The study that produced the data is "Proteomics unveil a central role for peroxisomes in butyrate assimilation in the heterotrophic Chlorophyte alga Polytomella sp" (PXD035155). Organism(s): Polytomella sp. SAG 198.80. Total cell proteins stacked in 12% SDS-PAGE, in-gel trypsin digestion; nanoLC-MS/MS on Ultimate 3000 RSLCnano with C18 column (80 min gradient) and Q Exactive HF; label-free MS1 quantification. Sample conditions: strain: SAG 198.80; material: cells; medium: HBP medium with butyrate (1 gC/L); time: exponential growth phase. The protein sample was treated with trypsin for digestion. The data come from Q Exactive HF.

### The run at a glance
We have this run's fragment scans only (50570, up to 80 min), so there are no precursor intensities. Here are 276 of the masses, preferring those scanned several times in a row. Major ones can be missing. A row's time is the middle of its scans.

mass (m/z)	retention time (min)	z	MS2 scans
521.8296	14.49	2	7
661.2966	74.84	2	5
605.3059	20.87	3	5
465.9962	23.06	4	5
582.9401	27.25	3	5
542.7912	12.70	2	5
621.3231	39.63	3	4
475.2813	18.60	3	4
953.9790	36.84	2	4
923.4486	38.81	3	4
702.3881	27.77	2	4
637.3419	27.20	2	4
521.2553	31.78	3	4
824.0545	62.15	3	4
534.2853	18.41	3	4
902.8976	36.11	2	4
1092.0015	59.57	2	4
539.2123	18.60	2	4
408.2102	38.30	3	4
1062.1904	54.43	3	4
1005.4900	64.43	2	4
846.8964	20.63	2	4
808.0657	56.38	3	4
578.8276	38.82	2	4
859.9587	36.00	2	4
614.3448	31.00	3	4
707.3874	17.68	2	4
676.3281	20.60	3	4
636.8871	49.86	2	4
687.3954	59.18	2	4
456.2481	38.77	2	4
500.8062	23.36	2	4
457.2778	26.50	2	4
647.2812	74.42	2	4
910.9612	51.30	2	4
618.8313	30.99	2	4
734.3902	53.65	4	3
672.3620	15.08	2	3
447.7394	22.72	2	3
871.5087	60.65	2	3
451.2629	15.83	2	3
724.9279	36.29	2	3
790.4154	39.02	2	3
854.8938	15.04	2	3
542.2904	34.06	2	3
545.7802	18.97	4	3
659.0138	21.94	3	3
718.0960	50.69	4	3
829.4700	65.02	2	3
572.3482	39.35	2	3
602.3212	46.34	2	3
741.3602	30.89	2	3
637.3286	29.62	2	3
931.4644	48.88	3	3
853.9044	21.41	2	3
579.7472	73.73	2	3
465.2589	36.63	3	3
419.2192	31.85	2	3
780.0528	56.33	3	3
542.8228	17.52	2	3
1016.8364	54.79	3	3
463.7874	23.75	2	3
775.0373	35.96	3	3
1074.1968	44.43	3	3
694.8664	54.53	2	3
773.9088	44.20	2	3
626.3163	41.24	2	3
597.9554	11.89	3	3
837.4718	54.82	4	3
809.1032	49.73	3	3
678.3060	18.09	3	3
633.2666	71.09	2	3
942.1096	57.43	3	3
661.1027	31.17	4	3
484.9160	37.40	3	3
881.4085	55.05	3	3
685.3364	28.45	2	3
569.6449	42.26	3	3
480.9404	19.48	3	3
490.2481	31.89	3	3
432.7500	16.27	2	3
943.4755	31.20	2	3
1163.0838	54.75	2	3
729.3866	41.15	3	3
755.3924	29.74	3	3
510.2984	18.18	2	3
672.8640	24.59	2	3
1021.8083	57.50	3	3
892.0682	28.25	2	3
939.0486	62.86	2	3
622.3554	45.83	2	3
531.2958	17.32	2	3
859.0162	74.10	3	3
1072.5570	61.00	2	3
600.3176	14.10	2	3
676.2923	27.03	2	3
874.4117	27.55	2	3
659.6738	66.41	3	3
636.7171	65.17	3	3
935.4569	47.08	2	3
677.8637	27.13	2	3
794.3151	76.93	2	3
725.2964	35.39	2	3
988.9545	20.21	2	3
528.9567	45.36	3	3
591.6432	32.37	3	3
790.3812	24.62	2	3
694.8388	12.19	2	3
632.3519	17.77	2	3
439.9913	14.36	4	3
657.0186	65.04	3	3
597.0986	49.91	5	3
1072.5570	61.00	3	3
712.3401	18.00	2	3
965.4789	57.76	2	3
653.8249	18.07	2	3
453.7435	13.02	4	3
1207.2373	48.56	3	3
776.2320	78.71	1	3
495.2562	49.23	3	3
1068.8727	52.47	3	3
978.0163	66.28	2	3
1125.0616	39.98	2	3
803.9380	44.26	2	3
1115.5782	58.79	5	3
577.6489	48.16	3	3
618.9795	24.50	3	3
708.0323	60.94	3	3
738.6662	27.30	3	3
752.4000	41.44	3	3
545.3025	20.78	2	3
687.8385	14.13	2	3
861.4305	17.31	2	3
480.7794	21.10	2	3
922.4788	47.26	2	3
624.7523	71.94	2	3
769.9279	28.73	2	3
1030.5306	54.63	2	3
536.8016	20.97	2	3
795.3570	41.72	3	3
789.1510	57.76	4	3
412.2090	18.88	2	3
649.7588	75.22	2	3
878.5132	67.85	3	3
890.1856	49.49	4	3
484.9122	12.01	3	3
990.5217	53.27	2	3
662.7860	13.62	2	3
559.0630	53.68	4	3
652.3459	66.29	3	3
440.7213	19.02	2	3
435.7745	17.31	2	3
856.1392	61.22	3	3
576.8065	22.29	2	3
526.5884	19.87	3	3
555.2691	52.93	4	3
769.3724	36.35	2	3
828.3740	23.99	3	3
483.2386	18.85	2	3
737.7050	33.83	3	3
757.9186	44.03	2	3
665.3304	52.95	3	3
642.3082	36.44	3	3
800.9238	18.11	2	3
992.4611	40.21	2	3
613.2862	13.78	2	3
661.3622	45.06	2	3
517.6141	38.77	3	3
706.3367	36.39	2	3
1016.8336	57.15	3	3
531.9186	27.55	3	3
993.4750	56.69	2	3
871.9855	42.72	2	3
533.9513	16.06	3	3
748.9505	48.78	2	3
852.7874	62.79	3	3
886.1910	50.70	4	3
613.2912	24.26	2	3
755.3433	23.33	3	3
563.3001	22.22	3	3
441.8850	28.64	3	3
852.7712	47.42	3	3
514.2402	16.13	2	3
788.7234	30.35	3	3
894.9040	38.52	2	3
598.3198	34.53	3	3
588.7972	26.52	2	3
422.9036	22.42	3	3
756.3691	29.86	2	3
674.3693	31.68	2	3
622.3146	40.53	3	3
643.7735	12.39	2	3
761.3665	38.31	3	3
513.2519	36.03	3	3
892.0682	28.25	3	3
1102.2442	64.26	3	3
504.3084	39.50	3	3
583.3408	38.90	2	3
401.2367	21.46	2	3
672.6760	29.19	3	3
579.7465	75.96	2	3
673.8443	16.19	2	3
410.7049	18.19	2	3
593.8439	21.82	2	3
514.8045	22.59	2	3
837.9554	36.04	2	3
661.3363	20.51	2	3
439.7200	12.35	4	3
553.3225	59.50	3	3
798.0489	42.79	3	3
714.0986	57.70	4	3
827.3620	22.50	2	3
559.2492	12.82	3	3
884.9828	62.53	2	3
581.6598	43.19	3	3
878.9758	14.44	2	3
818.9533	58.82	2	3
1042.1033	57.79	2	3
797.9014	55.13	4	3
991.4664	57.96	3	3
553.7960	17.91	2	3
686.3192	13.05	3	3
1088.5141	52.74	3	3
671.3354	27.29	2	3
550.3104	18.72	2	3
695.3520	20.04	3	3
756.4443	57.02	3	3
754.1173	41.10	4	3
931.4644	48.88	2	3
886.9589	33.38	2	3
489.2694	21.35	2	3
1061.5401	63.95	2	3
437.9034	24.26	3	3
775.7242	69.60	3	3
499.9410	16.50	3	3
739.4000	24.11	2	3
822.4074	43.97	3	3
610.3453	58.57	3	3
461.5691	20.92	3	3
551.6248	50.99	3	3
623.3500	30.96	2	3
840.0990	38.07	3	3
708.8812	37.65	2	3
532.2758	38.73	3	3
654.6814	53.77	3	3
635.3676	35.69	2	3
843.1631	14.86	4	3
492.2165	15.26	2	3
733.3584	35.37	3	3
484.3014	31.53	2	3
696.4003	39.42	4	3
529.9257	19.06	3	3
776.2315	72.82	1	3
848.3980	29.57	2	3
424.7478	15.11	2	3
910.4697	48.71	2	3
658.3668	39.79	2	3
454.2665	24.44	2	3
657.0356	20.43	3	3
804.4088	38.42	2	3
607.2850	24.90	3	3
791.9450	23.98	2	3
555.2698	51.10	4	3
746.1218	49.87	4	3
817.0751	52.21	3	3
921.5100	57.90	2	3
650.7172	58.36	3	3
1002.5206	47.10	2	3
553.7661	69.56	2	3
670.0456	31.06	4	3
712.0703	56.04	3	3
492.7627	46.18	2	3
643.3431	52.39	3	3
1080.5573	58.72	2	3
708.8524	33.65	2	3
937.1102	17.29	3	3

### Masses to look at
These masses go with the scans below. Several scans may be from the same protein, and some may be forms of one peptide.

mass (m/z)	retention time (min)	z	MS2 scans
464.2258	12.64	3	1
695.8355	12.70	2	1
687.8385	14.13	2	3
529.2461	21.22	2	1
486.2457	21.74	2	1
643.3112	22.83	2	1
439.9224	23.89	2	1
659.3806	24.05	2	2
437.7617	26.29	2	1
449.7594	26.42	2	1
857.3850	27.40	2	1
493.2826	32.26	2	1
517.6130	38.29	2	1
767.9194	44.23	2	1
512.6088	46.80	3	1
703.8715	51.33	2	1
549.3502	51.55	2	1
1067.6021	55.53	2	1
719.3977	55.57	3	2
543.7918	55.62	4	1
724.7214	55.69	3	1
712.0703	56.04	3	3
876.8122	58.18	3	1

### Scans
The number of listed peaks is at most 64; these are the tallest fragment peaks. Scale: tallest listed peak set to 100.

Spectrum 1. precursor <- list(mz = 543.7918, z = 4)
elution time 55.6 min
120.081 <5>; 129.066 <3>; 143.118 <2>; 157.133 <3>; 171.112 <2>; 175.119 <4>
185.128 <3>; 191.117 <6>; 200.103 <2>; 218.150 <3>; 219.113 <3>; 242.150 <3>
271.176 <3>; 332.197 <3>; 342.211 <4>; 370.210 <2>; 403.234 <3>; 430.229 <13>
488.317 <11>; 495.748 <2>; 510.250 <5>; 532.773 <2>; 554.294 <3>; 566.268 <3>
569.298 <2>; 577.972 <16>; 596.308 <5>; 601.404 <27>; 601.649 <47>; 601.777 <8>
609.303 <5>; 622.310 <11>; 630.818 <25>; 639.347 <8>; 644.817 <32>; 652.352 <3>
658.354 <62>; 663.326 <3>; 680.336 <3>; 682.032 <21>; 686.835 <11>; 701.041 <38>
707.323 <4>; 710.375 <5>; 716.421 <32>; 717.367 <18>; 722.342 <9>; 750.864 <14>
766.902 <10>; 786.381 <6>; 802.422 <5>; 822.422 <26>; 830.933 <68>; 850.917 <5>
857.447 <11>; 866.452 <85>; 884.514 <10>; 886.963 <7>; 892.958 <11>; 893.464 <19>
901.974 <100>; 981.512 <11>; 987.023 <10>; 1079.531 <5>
Explained peaks: no ion series assigned
Likeliest peptide: unassigned

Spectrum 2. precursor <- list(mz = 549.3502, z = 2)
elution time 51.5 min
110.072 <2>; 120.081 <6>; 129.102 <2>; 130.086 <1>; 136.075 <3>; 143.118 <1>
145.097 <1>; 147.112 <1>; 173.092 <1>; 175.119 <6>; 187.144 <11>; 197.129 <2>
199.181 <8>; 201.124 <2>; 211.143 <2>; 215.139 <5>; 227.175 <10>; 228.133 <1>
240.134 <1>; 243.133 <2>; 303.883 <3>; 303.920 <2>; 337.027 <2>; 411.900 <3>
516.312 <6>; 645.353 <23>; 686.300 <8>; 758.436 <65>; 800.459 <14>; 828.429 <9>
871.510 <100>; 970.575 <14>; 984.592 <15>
Explained peaks: y_1 +R = 175.119, y_4 +IVE = 516.312, y_5 +E = 645.353, y_6 +L = 758.436, y_7 +I = 871.510, y_8 +L = 984.592, b_2 +LL = 227.175, a_2 = 199.181, internal LE-CO = 215.139, internal LE = 243.133
Likeliest peptide: LLILEIVER
Chance of being right: 99%
Alternative assignments: none in contention

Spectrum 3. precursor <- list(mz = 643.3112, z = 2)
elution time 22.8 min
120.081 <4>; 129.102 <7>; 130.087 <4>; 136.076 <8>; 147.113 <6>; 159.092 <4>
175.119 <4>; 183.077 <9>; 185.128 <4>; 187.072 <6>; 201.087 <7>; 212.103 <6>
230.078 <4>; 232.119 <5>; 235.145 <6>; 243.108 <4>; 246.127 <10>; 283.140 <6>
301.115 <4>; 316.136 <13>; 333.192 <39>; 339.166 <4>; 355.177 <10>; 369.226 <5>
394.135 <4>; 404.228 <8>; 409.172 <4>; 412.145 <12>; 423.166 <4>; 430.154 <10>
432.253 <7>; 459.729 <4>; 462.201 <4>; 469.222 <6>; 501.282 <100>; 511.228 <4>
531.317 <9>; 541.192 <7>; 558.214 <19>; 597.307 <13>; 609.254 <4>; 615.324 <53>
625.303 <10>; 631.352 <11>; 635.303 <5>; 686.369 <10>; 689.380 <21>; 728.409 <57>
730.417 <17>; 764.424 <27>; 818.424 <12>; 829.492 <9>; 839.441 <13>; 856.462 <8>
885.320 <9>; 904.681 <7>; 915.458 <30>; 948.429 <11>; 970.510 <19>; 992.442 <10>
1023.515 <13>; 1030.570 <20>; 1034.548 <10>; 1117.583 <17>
Explained peaks: y_1 +K = 147.113, y_2 +W = 333.192, y_3 +A = 404.228, y_4 +P = 501.282, y_5 +N = 615.324, y_6 +I = 728.409, y_7 +Q = 856.462, y_8 +N = 970.510, b_2 +(+42.01)-SA = 201.087, b_4 +DN = 430.154, b_5 +Q = 558.214, y_1-H2O = 129.102, y_1-NH3 = 130.087, y_7-NH3 = 839.441, b_2-H2O = 183.077, b_4-H2O = 412.145, b_5-NH3 = 541.192, internal AD = 187.072, internal NP = 212.103, internal DN = 230.078, internal NQ = 243.108, internal NPA = 283.140, internal ADN = 301.115, internal PAW = 355.177, internal NPAW = 469.222, Imm-W = 159.092
Likeliest peptide: (+42.01)-SADNQINPAWK
Chance of being right: 99%
Alternative assignments: none in contention

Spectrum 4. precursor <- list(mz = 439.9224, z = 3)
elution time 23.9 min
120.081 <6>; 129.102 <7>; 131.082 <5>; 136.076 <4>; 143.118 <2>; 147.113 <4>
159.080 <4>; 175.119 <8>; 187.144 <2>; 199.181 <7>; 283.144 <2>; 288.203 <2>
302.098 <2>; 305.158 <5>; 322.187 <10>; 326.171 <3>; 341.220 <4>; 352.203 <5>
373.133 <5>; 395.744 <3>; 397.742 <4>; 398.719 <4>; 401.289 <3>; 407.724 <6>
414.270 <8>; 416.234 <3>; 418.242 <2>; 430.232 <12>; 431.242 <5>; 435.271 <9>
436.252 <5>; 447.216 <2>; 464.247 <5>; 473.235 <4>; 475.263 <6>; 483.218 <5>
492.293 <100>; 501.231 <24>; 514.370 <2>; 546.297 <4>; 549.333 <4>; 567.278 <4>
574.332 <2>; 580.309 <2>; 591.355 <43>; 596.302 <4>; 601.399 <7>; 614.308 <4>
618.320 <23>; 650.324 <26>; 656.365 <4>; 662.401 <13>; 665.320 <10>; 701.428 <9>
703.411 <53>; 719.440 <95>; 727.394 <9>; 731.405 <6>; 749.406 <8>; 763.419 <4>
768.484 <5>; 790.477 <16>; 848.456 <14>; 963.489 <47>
Explained peaks: y_1 +R = 175.119, y_2 +F = 322.187, y_3 +L = 435.271, y_4 +G = 492.293, y_5 +V = 591.355, y_6 +A = 662.401, y_8 +EG = 848.456, y_9 +D = 963.489, y_10²⁺ +K = 546.297, b_6 = 656.365, b_7 +A = 727.394, y_2-NH3 = 305.158, y_3-NH3 = 418.242, y_4-NH3 = 475.263, y_5-NH3 = 574.332, y_9-H2O²⁺ = 473.235, a_2 = 199.181, internal DEG = 302.098, internal AVGL = 341.220, internal DEGA = 373.133, Imm-F = 120.081
Likeliest peptide: IIKDEGAVGLFR
Chance of being right: 99%
Alternative assignments: none in contention

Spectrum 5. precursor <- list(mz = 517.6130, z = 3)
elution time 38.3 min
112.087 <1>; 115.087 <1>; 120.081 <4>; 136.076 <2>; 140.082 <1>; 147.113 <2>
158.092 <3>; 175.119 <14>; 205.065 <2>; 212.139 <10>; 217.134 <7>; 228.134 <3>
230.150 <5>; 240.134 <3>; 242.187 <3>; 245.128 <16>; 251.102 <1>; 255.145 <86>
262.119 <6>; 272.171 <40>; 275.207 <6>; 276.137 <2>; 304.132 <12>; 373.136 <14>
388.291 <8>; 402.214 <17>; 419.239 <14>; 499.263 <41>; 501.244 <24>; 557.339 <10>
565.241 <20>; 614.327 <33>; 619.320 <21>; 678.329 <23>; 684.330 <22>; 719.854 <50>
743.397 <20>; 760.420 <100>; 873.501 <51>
Explained peaks: y_1 +K = 147.113, y_2 +K = 275.207, y_3 +L = 388.291, y_6 +NEE = 760.420, y_7 +I = 873.501, b_2 +M(+15.99)G = 205.065, b_3 +V = 304.132, b_5 +FN = 565.241, b_6 +I = 678.329, y_6-NH3 = 743.397, b_3-CH4SO = 240.134, b_5-CH4SO = 501.244, b_6-CH4SO = 614.327, a_3 = 276.137, internal NEE = 373.136, Imm-F = 120.081
Likeliest peptide: M(+15.99)GVFNIINEELKK
Chance of being right: 99%
Alternative assignments: none in contention

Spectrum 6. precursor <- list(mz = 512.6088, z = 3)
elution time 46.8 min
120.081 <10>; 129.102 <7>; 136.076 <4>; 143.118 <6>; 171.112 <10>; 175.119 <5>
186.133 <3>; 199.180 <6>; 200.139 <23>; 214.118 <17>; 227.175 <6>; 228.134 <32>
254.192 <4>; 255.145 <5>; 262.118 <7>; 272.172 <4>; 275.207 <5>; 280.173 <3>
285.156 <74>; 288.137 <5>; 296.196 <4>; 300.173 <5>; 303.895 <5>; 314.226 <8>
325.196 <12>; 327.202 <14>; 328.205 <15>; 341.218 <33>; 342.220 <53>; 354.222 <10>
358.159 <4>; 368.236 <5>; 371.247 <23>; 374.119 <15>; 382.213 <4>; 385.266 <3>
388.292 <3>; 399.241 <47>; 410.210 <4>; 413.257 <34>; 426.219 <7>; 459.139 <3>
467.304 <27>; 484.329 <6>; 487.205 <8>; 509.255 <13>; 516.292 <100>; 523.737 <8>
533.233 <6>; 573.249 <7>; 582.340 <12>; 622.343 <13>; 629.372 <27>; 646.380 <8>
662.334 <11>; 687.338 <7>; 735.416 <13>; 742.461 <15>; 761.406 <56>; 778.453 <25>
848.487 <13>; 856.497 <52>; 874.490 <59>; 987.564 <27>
Explained peaks: y_2 +KK = 275.207, y_3 +L = 388.292, y_5 +EE = 646.380, y_6 +N(+0.98) = 761.406, y_7 +I = 874.490, y_8 +I = 987.564, b_3 +MGV = 288.137, b_6 +FNI = 662.334, y_1-H2O = 129.102, Imm-F = 120.081
Likeliest peptide: MGVFNIIN(+0.98)EELKK
Chance of being right: 99%
Alternative assignments: none in contention

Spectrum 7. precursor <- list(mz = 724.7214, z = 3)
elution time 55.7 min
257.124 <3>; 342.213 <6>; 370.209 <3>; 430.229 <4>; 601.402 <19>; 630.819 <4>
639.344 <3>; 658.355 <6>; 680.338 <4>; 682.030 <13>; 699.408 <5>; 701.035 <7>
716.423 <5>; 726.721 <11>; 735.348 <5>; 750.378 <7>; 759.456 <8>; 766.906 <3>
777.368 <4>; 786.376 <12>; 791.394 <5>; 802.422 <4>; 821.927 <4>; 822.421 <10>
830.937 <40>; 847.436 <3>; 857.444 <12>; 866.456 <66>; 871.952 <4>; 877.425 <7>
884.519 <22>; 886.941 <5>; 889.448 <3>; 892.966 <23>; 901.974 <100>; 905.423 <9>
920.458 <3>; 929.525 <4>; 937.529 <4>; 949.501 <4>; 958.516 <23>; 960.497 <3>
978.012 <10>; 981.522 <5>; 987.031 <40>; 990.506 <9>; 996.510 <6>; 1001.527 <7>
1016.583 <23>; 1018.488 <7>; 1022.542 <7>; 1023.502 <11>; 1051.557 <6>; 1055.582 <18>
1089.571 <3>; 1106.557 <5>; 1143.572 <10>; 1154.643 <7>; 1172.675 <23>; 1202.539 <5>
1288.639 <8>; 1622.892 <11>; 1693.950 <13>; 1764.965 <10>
Explained peaks: no ion series assigned
Likeliest peptide: unassigned

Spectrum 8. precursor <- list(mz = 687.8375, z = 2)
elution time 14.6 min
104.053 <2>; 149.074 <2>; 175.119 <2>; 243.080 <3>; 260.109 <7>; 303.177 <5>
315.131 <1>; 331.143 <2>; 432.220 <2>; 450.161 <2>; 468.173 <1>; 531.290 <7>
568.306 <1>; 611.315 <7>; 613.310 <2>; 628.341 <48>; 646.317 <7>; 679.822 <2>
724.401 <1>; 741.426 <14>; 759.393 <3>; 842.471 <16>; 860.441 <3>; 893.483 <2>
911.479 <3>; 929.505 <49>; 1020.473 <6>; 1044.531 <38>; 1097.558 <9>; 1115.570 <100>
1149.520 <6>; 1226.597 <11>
Explained peaks: y_1 +R = 175.119, y_2 +Q = 303.177, y_3 +E = 432.220, y_4 +V = 531.290, y_5 +P = 628.341, y_6 +L = 741.426, y_7 +T = 842.471, y_8 +S = 929.505, y_9 +D = 1044.531, y_10 +A = 1115.570, b_2 +MQ = 260.109, b_3 +A = 331.143, y_5-NH3 = 611.315, y_6-NH3 = 724.401, y_10-H2O = 1097.558, y_11-NH3 = 1226.597, y_11-H2O²⁺ = 613.310, b_2-NH3 = 243.080, internal QAD = 315.131, Imm-M = 104.053
Likeliest peptide: MQADSTLPVEQR
Chance of being right: 99%
Alternative assignments: none in contention

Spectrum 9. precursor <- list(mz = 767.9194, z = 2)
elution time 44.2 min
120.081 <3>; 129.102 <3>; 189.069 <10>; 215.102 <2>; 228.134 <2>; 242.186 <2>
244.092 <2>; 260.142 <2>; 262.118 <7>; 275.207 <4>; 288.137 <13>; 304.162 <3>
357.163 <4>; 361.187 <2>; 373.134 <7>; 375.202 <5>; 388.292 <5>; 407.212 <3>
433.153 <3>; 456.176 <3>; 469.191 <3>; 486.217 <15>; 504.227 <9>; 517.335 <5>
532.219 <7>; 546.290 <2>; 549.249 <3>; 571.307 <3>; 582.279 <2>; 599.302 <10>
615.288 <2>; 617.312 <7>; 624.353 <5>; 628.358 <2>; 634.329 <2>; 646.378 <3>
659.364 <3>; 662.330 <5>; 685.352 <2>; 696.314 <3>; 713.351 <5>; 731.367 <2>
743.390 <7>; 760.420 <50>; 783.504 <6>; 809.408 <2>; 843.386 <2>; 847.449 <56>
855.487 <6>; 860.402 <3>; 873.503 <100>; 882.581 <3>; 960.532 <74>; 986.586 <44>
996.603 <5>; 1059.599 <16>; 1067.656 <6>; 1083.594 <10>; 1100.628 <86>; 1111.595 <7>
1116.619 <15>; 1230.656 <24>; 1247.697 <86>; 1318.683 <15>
Compared with scan 6, this peptide measures about 0.98 Da lighter. Shared peaks include scan 6's b_3, b_6, y_2, y_3 and y_5. Shifted by that mass: that scan's y_6 to 760.420, y_7 to 873.503, y_8 to 986.586.
Explained peaks: y_2 +KK = 275.207, y_3 +L = 388.292, y_4 +E = 517.335, y_5 +E = 646.378, y_6 +N = 760.420, y_7 +I = 873.503, y_8 +I = 986.586, y_9 +N = 1100.628, y_10 +F = 1247.697, y_10²⁺ = 624.353, b_2 +MG = 189.069, b_3 +V = 288.137, b_5 +FN = 549.249, b_6 +I = 662.330, y_1-H2O = 129.102, y_6-NH3 = 743.390, y_7-H2O = 855.487, y_9-NH3 = 1083.594, b_5-NH3 = 532.219, a_3 = 260.142, internal NI = 228.134, internal LK = 242.186, internal NE = 244.092, internal FN = 262.118, internal VFN = 361.187, internal NEE = 373.134, internal FNI = 375.202, internal INEE = 486.217, Imm-F = 120.081
Likeliest peptide: MGVFNIINEELKK
Chance of being right: 99%
Alternative assignments: none in contention

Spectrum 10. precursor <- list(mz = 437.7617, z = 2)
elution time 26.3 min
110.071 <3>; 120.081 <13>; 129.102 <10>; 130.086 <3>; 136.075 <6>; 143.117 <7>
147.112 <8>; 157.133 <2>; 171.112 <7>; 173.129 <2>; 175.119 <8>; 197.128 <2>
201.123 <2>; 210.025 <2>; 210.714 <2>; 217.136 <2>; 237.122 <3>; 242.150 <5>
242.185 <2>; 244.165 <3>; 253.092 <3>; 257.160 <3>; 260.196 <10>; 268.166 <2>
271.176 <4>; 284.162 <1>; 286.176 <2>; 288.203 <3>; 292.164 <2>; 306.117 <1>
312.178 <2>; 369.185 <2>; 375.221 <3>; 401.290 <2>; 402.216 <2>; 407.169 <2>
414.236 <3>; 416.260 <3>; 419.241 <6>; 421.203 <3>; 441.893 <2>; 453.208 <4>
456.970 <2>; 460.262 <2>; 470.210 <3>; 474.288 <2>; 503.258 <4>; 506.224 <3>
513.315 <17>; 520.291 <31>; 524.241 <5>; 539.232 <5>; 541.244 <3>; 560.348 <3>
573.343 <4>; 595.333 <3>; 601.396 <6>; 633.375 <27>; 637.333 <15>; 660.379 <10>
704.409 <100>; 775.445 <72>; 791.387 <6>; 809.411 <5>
Explained peaks: y_1 +R = 175.119, y_2 +L = 288.203, y_3 +M = 419.241, y_4 +T = 520.291, y_5 +L = 633.375, y_6 +A = 704.409, y_7 +A = 775.445, b_2 +VA = 171.112, b_3 +A = 242.150, y_2-NH3 = 271.176, y_3-NH3 = 402.216, y_4-NH3 = 503.258, a_2 = 143.117, internal ALT-H2O = 268.166, internal ALT = 286.176
Likeliest peptide: VAALTMLR
Chance of being right: 99%
Alternative assignments: none in contention

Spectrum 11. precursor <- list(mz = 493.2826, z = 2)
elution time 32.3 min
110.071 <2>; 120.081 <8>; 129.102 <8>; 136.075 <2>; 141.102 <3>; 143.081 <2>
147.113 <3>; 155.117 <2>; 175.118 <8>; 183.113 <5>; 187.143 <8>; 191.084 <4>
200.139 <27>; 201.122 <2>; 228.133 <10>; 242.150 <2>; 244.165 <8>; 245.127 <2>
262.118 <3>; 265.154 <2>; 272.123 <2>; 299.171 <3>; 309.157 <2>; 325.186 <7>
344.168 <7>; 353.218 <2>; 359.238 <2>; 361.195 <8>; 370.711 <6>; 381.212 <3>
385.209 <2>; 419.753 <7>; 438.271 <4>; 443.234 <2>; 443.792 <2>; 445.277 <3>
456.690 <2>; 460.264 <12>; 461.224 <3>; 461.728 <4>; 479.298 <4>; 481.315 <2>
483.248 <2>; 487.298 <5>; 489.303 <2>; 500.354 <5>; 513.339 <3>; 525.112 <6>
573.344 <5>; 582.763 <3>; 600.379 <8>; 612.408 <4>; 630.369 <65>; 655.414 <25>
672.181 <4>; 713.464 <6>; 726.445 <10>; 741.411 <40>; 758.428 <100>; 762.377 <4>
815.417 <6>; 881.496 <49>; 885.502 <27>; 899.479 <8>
Explained peaks: y_1 +R = 175.118, y_2 +W = 361.195, y_3 +V = 460.264, y_4 +L = 573.344, y_5 +G = 630.369, y_6 +Q = 758.428, b_2 +NL = 228.133, y_2-NH3 = 344.168, y_3-NH3 = 443.234, y_6-NH3 = 741.411, a_2 = 200.139, internal LQ = 242.150, internal LQG = 299.171
Likeliest peptide: NLQGLVWR
Chance of being right: 99%
Alternative assignments: none in contention

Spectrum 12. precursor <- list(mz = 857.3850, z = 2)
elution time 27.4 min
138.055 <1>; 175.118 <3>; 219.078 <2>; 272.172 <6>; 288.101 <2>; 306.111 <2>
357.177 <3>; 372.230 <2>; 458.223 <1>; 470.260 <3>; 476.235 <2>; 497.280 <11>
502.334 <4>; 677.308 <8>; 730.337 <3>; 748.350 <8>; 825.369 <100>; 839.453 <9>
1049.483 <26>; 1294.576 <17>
Explained peaks: y_4 = 476.235, y_6 +SN = 677.308, y_7 +A = 748.350, y_10 +GML = 1049.483, y_12 +NM = 1294.576, b_2 +AM(+15.99) = 219.078, b_3 +S = 306.111, y_4-H2O = 458.223, y_7-H2O = 730.337, b_3-H2O = 288.101
Likeliest peptide: AM(+15.99)SLNMGMLASNEEAK with an M+1 precursor
Chance of being right: 90%
Alternative assignments: none in contention

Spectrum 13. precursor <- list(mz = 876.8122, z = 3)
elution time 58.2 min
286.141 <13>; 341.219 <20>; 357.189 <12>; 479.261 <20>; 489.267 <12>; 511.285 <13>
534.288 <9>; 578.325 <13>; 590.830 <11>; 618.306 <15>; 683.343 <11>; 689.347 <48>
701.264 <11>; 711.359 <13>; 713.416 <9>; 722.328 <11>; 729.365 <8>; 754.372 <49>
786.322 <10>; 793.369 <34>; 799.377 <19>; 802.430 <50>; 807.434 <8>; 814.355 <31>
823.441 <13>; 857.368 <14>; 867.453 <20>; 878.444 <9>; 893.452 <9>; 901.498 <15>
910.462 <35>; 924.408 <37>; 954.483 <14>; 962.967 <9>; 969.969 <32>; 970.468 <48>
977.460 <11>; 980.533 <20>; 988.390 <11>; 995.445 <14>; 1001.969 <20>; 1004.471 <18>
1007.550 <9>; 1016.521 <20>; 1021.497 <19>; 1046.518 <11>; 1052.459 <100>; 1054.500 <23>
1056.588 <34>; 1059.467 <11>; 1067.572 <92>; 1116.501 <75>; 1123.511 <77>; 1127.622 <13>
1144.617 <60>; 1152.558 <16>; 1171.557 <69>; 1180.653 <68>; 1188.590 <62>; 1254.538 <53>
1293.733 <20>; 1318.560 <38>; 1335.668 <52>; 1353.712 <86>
Explained peaks: y_5 = 489.267, y_6 +E = 618.306, y_7 +A = 689.347, y_8 +L = 802.430, y_9 +V = 901.498, y_10 +D = 1016.521, y_12 +AT = 1188.590, y_13 +F = 1335.668, b_7 = 713.416, b_10 +PEQ = 1067.572, b_10²⁺ = 534.288, b_11 +I = 1180.653, b_11²⁺ = 590.830, b_12 +L = 1293.733
Likeliest peptide: LSLGVDKPEQILFATDVLAEAEAAK
Chance of being right: 90%
Alternative assignments: none in contention

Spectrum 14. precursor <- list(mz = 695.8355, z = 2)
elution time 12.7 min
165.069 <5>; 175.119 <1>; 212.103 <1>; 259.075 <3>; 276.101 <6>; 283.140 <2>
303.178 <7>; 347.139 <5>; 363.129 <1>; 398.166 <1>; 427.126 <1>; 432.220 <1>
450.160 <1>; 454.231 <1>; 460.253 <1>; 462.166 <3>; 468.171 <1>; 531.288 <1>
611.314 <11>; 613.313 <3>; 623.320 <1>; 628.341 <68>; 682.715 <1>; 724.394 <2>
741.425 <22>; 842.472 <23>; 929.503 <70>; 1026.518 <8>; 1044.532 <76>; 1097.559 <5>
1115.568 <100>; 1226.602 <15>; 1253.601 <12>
Compared with scan 8, the neutral mass is about 16.00 Da heavier. Shared peaks include scan 8's y_3, y_4, y_5, y_6, y_7, y_8, y_9 and y_10. Moved by the same mass: that scan's b_2 to 276.101, b_3 to 347.139.
Explained peaks: y_1 +R = 175.119, y_2 +Q = 303.178, y_3 +E = 432.220, y_4 +V = 531.288, y_5 +P = 628.341, y_6 +L = 741.425, y_7 +T = 842.472, y_8 +S = 929.503, y_9 +D = 1044.532, y_10 +A = 1115.568, b_2 +M(+15.99)Q = 276.101, b_3 +A = 347.139, b_4 +D = 462.166, y_5-NH3 = 611.314, y_6-NH3 = 724.394, y_9-H2O = 1026.518, y_10-H2O = 1097.559, y_11-NH3 = 1226.602, y_11-H2O²⁺ = 613.313, b_2-CH4SO = 212.103, b_2-NH3 = 259.075, b_3-CH4SO = 283.140, b_4-CH4SO = 398.166, internal PVEQ = 454.231
Likeliest peptide: M(+15.99)QADSTLPVEQR
Chance of being right: 99%
Alternative assignments: none in contention

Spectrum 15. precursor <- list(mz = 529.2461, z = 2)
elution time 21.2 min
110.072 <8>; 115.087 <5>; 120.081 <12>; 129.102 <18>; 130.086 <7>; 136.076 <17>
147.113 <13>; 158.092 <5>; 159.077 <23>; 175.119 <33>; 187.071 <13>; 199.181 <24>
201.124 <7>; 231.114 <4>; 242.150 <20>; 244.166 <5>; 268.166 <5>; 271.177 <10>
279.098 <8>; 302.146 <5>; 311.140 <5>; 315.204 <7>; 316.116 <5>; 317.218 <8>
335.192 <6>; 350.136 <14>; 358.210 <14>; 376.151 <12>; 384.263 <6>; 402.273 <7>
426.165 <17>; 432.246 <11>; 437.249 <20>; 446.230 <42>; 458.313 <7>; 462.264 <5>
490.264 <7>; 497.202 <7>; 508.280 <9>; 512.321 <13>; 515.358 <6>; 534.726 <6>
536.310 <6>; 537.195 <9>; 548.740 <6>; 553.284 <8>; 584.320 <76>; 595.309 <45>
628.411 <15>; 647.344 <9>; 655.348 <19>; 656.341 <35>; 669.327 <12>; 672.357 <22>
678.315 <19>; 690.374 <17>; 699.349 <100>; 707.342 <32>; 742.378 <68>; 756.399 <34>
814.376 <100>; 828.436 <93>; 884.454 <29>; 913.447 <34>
Explained peaks: y_1 +K = 147.113, y_3 +AV = 317.218, y_4 +D = 432.246, y_5 +Y = 595.309, y_6 +F = 742.378, b_2 +DA = 187.071, b_3 +E = 316.116, y_1-H2O = 129.102, y_1-NH3 = 130.086, a_2 = 159.077, Imm-F = 120.081, Imm-Y = 136.076
Likeliest peptide: DAEFYDAVK
Chance of being right: 99%
Alternative assignments: none in contention

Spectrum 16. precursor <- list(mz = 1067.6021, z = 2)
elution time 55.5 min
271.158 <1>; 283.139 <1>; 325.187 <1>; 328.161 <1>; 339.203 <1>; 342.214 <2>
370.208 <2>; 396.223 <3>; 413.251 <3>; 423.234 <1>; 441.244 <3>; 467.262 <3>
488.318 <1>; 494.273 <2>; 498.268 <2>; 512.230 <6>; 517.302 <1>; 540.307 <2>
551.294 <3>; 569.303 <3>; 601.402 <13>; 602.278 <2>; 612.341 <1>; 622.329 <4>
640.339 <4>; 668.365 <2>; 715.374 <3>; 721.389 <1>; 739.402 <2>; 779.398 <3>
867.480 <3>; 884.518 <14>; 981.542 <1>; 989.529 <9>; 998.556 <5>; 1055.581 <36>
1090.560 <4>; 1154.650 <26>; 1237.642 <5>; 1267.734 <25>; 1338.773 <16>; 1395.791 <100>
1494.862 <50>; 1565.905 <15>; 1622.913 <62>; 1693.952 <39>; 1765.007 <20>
Explained peaks: y_4 = 488.318, y_5 +L = 601.402, y_8 +PAD = 884.518, y_9 +N = 998.556, y_10 +G = 1055.581, y_11 +V = 1154.650, y_12 +L = 1267.734, y_13 +A = 1338.773, y_14 +G = 1395.791, y_15 +V = 1494.862, y_16 +A = 1565.905, y_17 +G = 1622.913, y_18 +A = 1693.952, y_19 +A = 1765.007, b_5 = 370.208, b_6 +A = 441.244, b_8 +AG = 569.303, b_9 +A = 640.339, b_10 +V = 739.402, y_9-NH3 = 981.542, b_6-H2O = 423.234, b_7-H2O = 494.273, b_8-H2O = 551.294, b_9-H2O = 622.329, a_5 = 342.214, a_6 = 413.251, a_9 = 612.341, internal NPA = 283.139
Likeliest peptide: AGAGLAAGAVGALVGNPADLSLIR
Chance of being right: 99%
Alternative assignments: none in contention

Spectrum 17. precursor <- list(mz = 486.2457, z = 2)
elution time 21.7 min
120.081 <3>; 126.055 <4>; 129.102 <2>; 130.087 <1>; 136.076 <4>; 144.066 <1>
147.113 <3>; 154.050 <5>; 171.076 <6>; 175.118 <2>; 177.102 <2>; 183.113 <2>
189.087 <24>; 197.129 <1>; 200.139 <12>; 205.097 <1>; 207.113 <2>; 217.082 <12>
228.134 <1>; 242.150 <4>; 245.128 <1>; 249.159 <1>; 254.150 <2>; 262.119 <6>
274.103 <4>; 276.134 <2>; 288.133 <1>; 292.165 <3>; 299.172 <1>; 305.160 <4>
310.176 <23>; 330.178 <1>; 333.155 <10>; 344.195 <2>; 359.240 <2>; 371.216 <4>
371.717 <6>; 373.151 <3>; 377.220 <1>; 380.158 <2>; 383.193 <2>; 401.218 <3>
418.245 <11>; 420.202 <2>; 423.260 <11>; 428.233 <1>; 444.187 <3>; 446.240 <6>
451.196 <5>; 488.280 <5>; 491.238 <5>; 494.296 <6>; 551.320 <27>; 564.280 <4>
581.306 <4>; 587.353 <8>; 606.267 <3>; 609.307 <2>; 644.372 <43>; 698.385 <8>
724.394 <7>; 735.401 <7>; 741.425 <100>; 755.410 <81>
Explained peaks: y_1 +K = 147.113, y_2 +Y = 310.176, y_3 +L = 423.260, y_4 +A = 494.296, y_5 +G = 551.320, y_6 +F = 698.385, y_7 +G = 755.410, b_2 +SE = 217.082, b_3 +G = 274.103, y_1-H2O = 129.102, y_1-NH3 = 130.087, y_2-H2O = 292.165, a_2 = 189.087, internal GAL = 242.150, internal GFG = 262.119, internal FGA = 276.134, internal GFGA = 333.155, Imm-F = 120.081, Imm-Y = 136.076
Likeliest peptide: SEGFGALYK
Chance of being right: 99%
Alternative assignments: none in contention

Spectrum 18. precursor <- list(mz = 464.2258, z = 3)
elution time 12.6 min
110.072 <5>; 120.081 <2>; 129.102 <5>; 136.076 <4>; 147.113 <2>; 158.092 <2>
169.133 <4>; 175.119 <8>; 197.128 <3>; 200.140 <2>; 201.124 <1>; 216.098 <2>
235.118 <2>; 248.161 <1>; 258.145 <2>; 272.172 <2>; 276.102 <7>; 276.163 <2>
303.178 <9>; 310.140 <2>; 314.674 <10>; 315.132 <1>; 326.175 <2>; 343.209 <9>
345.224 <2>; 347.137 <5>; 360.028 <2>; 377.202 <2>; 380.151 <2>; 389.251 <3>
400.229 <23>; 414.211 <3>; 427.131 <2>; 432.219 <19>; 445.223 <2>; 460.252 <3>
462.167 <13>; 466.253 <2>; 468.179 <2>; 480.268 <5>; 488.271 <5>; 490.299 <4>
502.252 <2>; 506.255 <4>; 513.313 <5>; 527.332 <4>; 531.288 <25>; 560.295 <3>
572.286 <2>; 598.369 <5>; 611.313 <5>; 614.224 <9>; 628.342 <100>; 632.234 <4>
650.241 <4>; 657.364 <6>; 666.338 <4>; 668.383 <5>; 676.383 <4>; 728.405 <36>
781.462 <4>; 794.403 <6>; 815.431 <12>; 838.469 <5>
Same neutral mass as scan 14, in a different charge state and at about the same time. Recurring here: that scan's b_2, b_3, b_4, y_1, y_2, y_3, y_4 and y_5.
Explained peaks: y_1 +R = 175.119, y_2 +Q = 303.178, y_3 +E = 432.219, y_4 +V = 531.288, y_5 +P = 628.342, y_5²⁺ = 314.674, b_2 +M(+15.99)Q = 276.102, b_3 +A = 347.137, b_4 +D = 462.167, b_6 +ST = 650.241, y_1-NH3 = 158.092, y_3-H2O = 414.211, y_5-NH3 = 611.313, b_6-H2O = 632.234, internal PV-CO = 169.133, internal PV = 197.128, internal QAD = 315.132
Likeliest peptide: M(+15.99)QADSTLPVEQR
Chance of being right: 99%
Alternative assignments: none in contention

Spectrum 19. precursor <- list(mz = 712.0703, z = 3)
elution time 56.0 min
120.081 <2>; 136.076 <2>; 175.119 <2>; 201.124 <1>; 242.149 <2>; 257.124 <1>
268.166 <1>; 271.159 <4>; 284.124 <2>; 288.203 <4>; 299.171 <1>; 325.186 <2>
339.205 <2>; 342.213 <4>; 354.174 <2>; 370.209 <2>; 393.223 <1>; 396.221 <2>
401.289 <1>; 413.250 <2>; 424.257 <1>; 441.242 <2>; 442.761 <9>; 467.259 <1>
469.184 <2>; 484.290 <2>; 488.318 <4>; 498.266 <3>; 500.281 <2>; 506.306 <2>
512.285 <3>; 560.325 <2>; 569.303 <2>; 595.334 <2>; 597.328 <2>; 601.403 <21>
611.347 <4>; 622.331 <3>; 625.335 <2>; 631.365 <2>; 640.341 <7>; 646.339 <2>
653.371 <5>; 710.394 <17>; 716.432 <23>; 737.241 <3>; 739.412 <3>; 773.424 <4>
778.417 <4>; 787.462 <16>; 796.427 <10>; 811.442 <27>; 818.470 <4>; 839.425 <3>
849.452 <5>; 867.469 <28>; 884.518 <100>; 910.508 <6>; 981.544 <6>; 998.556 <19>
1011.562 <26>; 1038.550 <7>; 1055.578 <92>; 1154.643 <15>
Same neutral mass as scan 16, at another charge. Shared peaks include scan 16's b_9, b_10, y_4, y_5, y_8, y_9, y_10 and y_11.
Explained peaks: y_1 +R = 175.119, y_2 +I = 288.203, y_3 +L = 401.289, y_4 +S = 488.318, y_5 +L = 601.403, y_6 +D = 716.432, y_7 +A = 787.462, y_8 +P = 884.518, y_8²⁺ = 442.761, y_9 +N = 998.556, y_10 +G = 1055.578, y_11 +V = 1154.643, b_4 = 257.124, b_5 +L = 370.209, b_6 +A = 441.242, b_7 +A = 512.285, b_8 +G = 569.303, b_9 +A = 640.341, b_10 +V = 739.412, b_11 +G = 796.427, b_12 +A = 867.469, y_9-NH3 = 981.544, y_10-NH3 = 1038.550, b_9-H2O = 622.331, b_11-H2O = 778.417, b_12-H2O = 849.452, a_5 = 342.213, a_6 = 413.250, a_7 = 484.290, internal LS = 201.124, internal AGL = 242.149, internal PAD = 284.124, internal GAGL = 299.171, internal PADLSL = 597.328
Likeliest peptide: AGAGLAAGAVGALVGNPADLSLIR
Chance of being right: 99%
Alternative assignments: none in contention

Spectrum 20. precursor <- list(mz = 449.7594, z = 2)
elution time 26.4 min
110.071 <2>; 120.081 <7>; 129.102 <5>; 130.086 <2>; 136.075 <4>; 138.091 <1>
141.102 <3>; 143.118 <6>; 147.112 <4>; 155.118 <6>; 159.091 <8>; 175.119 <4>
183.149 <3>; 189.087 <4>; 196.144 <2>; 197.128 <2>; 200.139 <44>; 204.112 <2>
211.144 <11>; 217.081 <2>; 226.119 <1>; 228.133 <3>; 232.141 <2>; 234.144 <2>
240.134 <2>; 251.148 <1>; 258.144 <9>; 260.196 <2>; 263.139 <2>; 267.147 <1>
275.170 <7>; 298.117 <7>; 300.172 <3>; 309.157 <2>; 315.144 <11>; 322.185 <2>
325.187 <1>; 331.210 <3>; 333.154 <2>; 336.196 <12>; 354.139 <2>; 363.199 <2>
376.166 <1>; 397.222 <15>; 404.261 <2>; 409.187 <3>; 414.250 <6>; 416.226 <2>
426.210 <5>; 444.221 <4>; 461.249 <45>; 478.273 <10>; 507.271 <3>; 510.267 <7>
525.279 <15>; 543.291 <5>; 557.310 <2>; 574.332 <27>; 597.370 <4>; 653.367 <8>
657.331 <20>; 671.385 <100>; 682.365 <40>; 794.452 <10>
Explained peaks: y_1 +K = 147.112, y_2 +Q = 275.170, y_3 +W = 461.249, y_4 +L = 574.332, y_5 +P = 671.385, y_5²⁺ = 336.196, b_2 +NL = 228.133, b_3 +P = 325.187, y_1-H2O = 129.102, y_1-NH3 = 130.086, y_2-NH3 = 258.144, y_3-NH3 = 444.221, y_4-NH3 = 557.310, a_2 = 200.139, internal LP-CO = 183.149, internal LP = 211.144, internal LW = 300.172, internal WQ = 315.144, internal PLW = 397.222, internal PLWQ = 525.279, Imm-W = 159.091
Likeliest peptide: NLPLWQK
Chance of being right: 99%
Alternative assignments: none in contention

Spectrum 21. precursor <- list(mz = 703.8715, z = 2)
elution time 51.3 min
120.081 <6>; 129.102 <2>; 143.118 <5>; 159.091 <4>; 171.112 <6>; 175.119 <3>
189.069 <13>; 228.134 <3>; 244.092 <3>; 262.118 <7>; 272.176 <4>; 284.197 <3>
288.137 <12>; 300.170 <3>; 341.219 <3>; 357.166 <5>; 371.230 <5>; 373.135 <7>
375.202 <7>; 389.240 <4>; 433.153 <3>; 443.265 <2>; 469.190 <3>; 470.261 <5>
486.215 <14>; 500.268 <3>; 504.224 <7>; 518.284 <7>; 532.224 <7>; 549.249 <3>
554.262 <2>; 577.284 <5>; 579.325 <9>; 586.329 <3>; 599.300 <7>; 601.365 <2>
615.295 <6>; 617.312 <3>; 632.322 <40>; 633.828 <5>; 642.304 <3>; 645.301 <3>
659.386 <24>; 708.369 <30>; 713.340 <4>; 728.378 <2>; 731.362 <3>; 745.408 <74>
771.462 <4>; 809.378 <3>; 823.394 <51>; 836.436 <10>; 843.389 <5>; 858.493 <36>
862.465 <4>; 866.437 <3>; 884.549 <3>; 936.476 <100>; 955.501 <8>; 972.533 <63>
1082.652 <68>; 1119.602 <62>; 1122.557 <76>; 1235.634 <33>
Against scan 9, the neutral mass is about 128.10 Da lighter. The peaks in common include that scan's b_2, b_3 and b_5. Moved by the same mass: that scan's y_4 to 389.240 (y_3 here), y_5 to 518.284 (y_4 here), y_6 to 632.322 (y_5 here), y_7 to 745.408 (y_6 here), y_8 to 858.493 (y_7 here).
Explained peaks: y_3 +ELK = 389.240, y_4 +E = 518.284, y_5 +N = 632.322, y_6 +I = 745.408, y_7 +I = 858.493, y_8 +N = 972.533, y_9 +F = 1119.602, b_2 +MG = 189.069, b_3 +V = 288.137, b_5 +FN = 549.249, y_1-H2O = 129.102, y_3-H2O = 371.230, y_4-H2O = 500.268, y_5-NH3 = 615.295, y_6-NH3 = 728.378, y_8-NH3 = 955.501, b_5-NH3 = 532.224, b_6-NH3 = 645.301, internal NII = 341.219, internal NEE = 373.135, internal FNI = 375.202, internal IINE = 470.261, internal INEE = 486.215, Imm-F = 120.081
Likeliest peptide: MGVFNIINEELK
Chance of being right: 99%
Alternative assignments: none in contention

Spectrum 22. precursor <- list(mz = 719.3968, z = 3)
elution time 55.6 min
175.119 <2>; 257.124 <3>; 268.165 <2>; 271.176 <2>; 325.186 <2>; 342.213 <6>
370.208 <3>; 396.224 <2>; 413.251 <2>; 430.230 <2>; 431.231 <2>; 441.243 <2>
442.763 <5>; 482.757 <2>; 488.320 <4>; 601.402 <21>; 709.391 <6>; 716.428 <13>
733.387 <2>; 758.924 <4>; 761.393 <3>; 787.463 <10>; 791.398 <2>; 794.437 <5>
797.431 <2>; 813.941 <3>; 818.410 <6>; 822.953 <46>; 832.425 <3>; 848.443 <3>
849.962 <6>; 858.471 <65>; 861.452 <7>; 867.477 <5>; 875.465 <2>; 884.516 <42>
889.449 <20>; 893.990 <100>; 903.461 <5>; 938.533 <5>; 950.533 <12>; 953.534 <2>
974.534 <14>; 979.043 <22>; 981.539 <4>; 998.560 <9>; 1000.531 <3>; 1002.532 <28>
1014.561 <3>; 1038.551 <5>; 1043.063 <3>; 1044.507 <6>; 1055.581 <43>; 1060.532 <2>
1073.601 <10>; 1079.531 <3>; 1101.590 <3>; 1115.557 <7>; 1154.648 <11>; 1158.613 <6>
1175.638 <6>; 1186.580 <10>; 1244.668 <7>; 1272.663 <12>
Explained peaks: no ion series assigned
Likeliest peptide: no confident match

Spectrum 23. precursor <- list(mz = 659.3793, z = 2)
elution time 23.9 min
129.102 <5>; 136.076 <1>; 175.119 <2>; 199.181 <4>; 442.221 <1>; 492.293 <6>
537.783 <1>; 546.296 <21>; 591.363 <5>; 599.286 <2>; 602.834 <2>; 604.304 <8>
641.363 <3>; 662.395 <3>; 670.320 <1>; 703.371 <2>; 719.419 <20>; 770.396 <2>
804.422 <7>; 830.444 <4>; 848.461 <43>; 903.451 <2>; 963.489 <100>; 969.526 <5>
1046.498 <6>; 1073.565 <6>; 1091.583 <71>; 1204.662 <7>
Same neutral mass as scan 4, at another charge and at about the same time. Shared peaks include scan 4's y_1, y_4, y_5, y_6, y_8, y_9 and y_10²⁺.
Explained peaks: y_1 +R = 175.119, y_4 +GLF = 492.293, y_5 +V = 591.363, y_6 +A = 662.395, y_7 +G = 719.419, y_8 +E = 848.461, y_9 +D = 963.489, y_10 +K = 1091.583, y_10²⁺ = 546.296, y_11 +I = 1204.662, y_11²⁺ = 602.834, y_8-H2O = 830.444, y_10-H2O = 1073.565, y_10-NH3²⁺ = 537.783, a_2 = 199.181
Likeliest peptide: IIKDEGAVGLFR
Chance of being right: 99%
Alternative assignments: none in contention

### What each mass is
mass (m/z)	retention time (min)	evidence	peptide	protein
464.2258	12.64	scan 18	M(+15.99)QADSTLPVEQR	Uncharacterized protein (A0A6U0UXS4)
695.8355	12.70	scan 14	M(+15.99)QADSTLPVEQR	Uncharacterized protein (A0A6U0UXS4)
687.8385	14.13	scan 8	MQADSTLPVEQR	Uncharacterized protein (A0A6U0UXS4)
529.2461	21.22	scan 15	DAEFYDAVK	Probable methylthioribulose-1-phosphate dehydratase (A0A7S0YHE9)
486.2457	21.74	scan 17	SEGFGALYK	Uncharacterized protein (A0A6U0UXS4)
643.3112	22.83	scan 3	(+42.01)-SADNQINPAWK	Uncharacterized protein (A0A6U0UXS4)
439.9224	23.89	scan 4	IIKDEGAVGLFR	Uncharacterized protein (A0A6U0UXS4)
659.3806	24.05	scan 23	IIKDEGAVGLFR	Uncharacterized protein (A0A6U0UXS4)
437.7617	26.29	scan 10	VAALTMLR	DNA-directed RNA polymerase I subunit RPA1 (A0A7S0UZU6)
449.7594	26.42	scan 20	NLPLWQK	Uncharacterized protein (A0A6U0UXS4)
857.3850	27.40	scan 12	AM(+15.99)SLNMGMLASNEEAK with an M+1 precursor	Uncharacterized protein (A0A6U0UXS4)
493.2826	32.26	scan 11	NLQGLVWR	Probable methylthioribulose-1-phosphate dehydratase (A0A7S0YHE9)
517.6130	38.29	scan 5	M(+15.99)GVFNIINEELKK	Uncharacterized protein (A0A6U0UXS4)
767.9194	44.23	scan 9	MGVFNIINEELKK	Uncharacterized protein (A0A6U0UXS4)
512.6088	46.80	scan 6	MGVFNIIN(+0.98)EELKK	Uncharacterized protein (A0A6U0UXS4)
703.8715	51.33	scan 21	MGVFNIINEELK	Uncharacterized protein (A0A6U0UXS4)
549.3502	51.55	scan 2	LLILEIVER	DNA-directed RNA polymerase I subunit RPA1 (A0A7S0UZU6)
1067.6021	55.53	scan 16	AGAGLAAGAVGALVGNPADLSLIR	Uncharacterized protein (A0A6U0UXS4)
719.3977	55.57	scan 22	unlabelled	-
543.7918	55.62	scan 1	unlabelled	-
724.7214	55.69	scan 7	unlabelled	-
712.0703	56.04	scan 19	AGAGLAAGAVGALVGNPADLSLIR	Uncharacterized protein (A0A6U0UXS4)
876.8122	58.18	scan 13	LSLGVDKPEQILFATDVLAEAEAAK	Probable methylthioribulose-1-phosphate dehydratase (A0A7S0YHE9)

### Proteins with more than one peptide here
- Scans 2 and 10: 2 peptides of DNA-directed RNA polymerase I subunit RPA1 (PPAR00522_LOCUS10163, A0A7S0UZU6, Polytomella parva). These scans cover residues 158-174 of its 336 residues.
- Scans 3, 4, 5, 6, 8, 9, 12, 14, 16, 17, 18, 19, 20, 21 and 23: 9 peptides of Uncharacterized protein (PPAR00522_LOCUS8147, A0A6U0UXS4, Polytomella parva). These scans cover residues 2-12, 59-67, 84-96, 102-144, 157-168 and 177-192 of its 299 residues.
- Scans 11, 13 and 15: 3 peptides of Probable methylthioribulose-1-phosphate dehydratase (PPAR00522_LOCUS7023, A0A7S0YHE9, Polytomella parva). These scans cover residues 306-314, 392-399 and 478-502 of its 548 residues.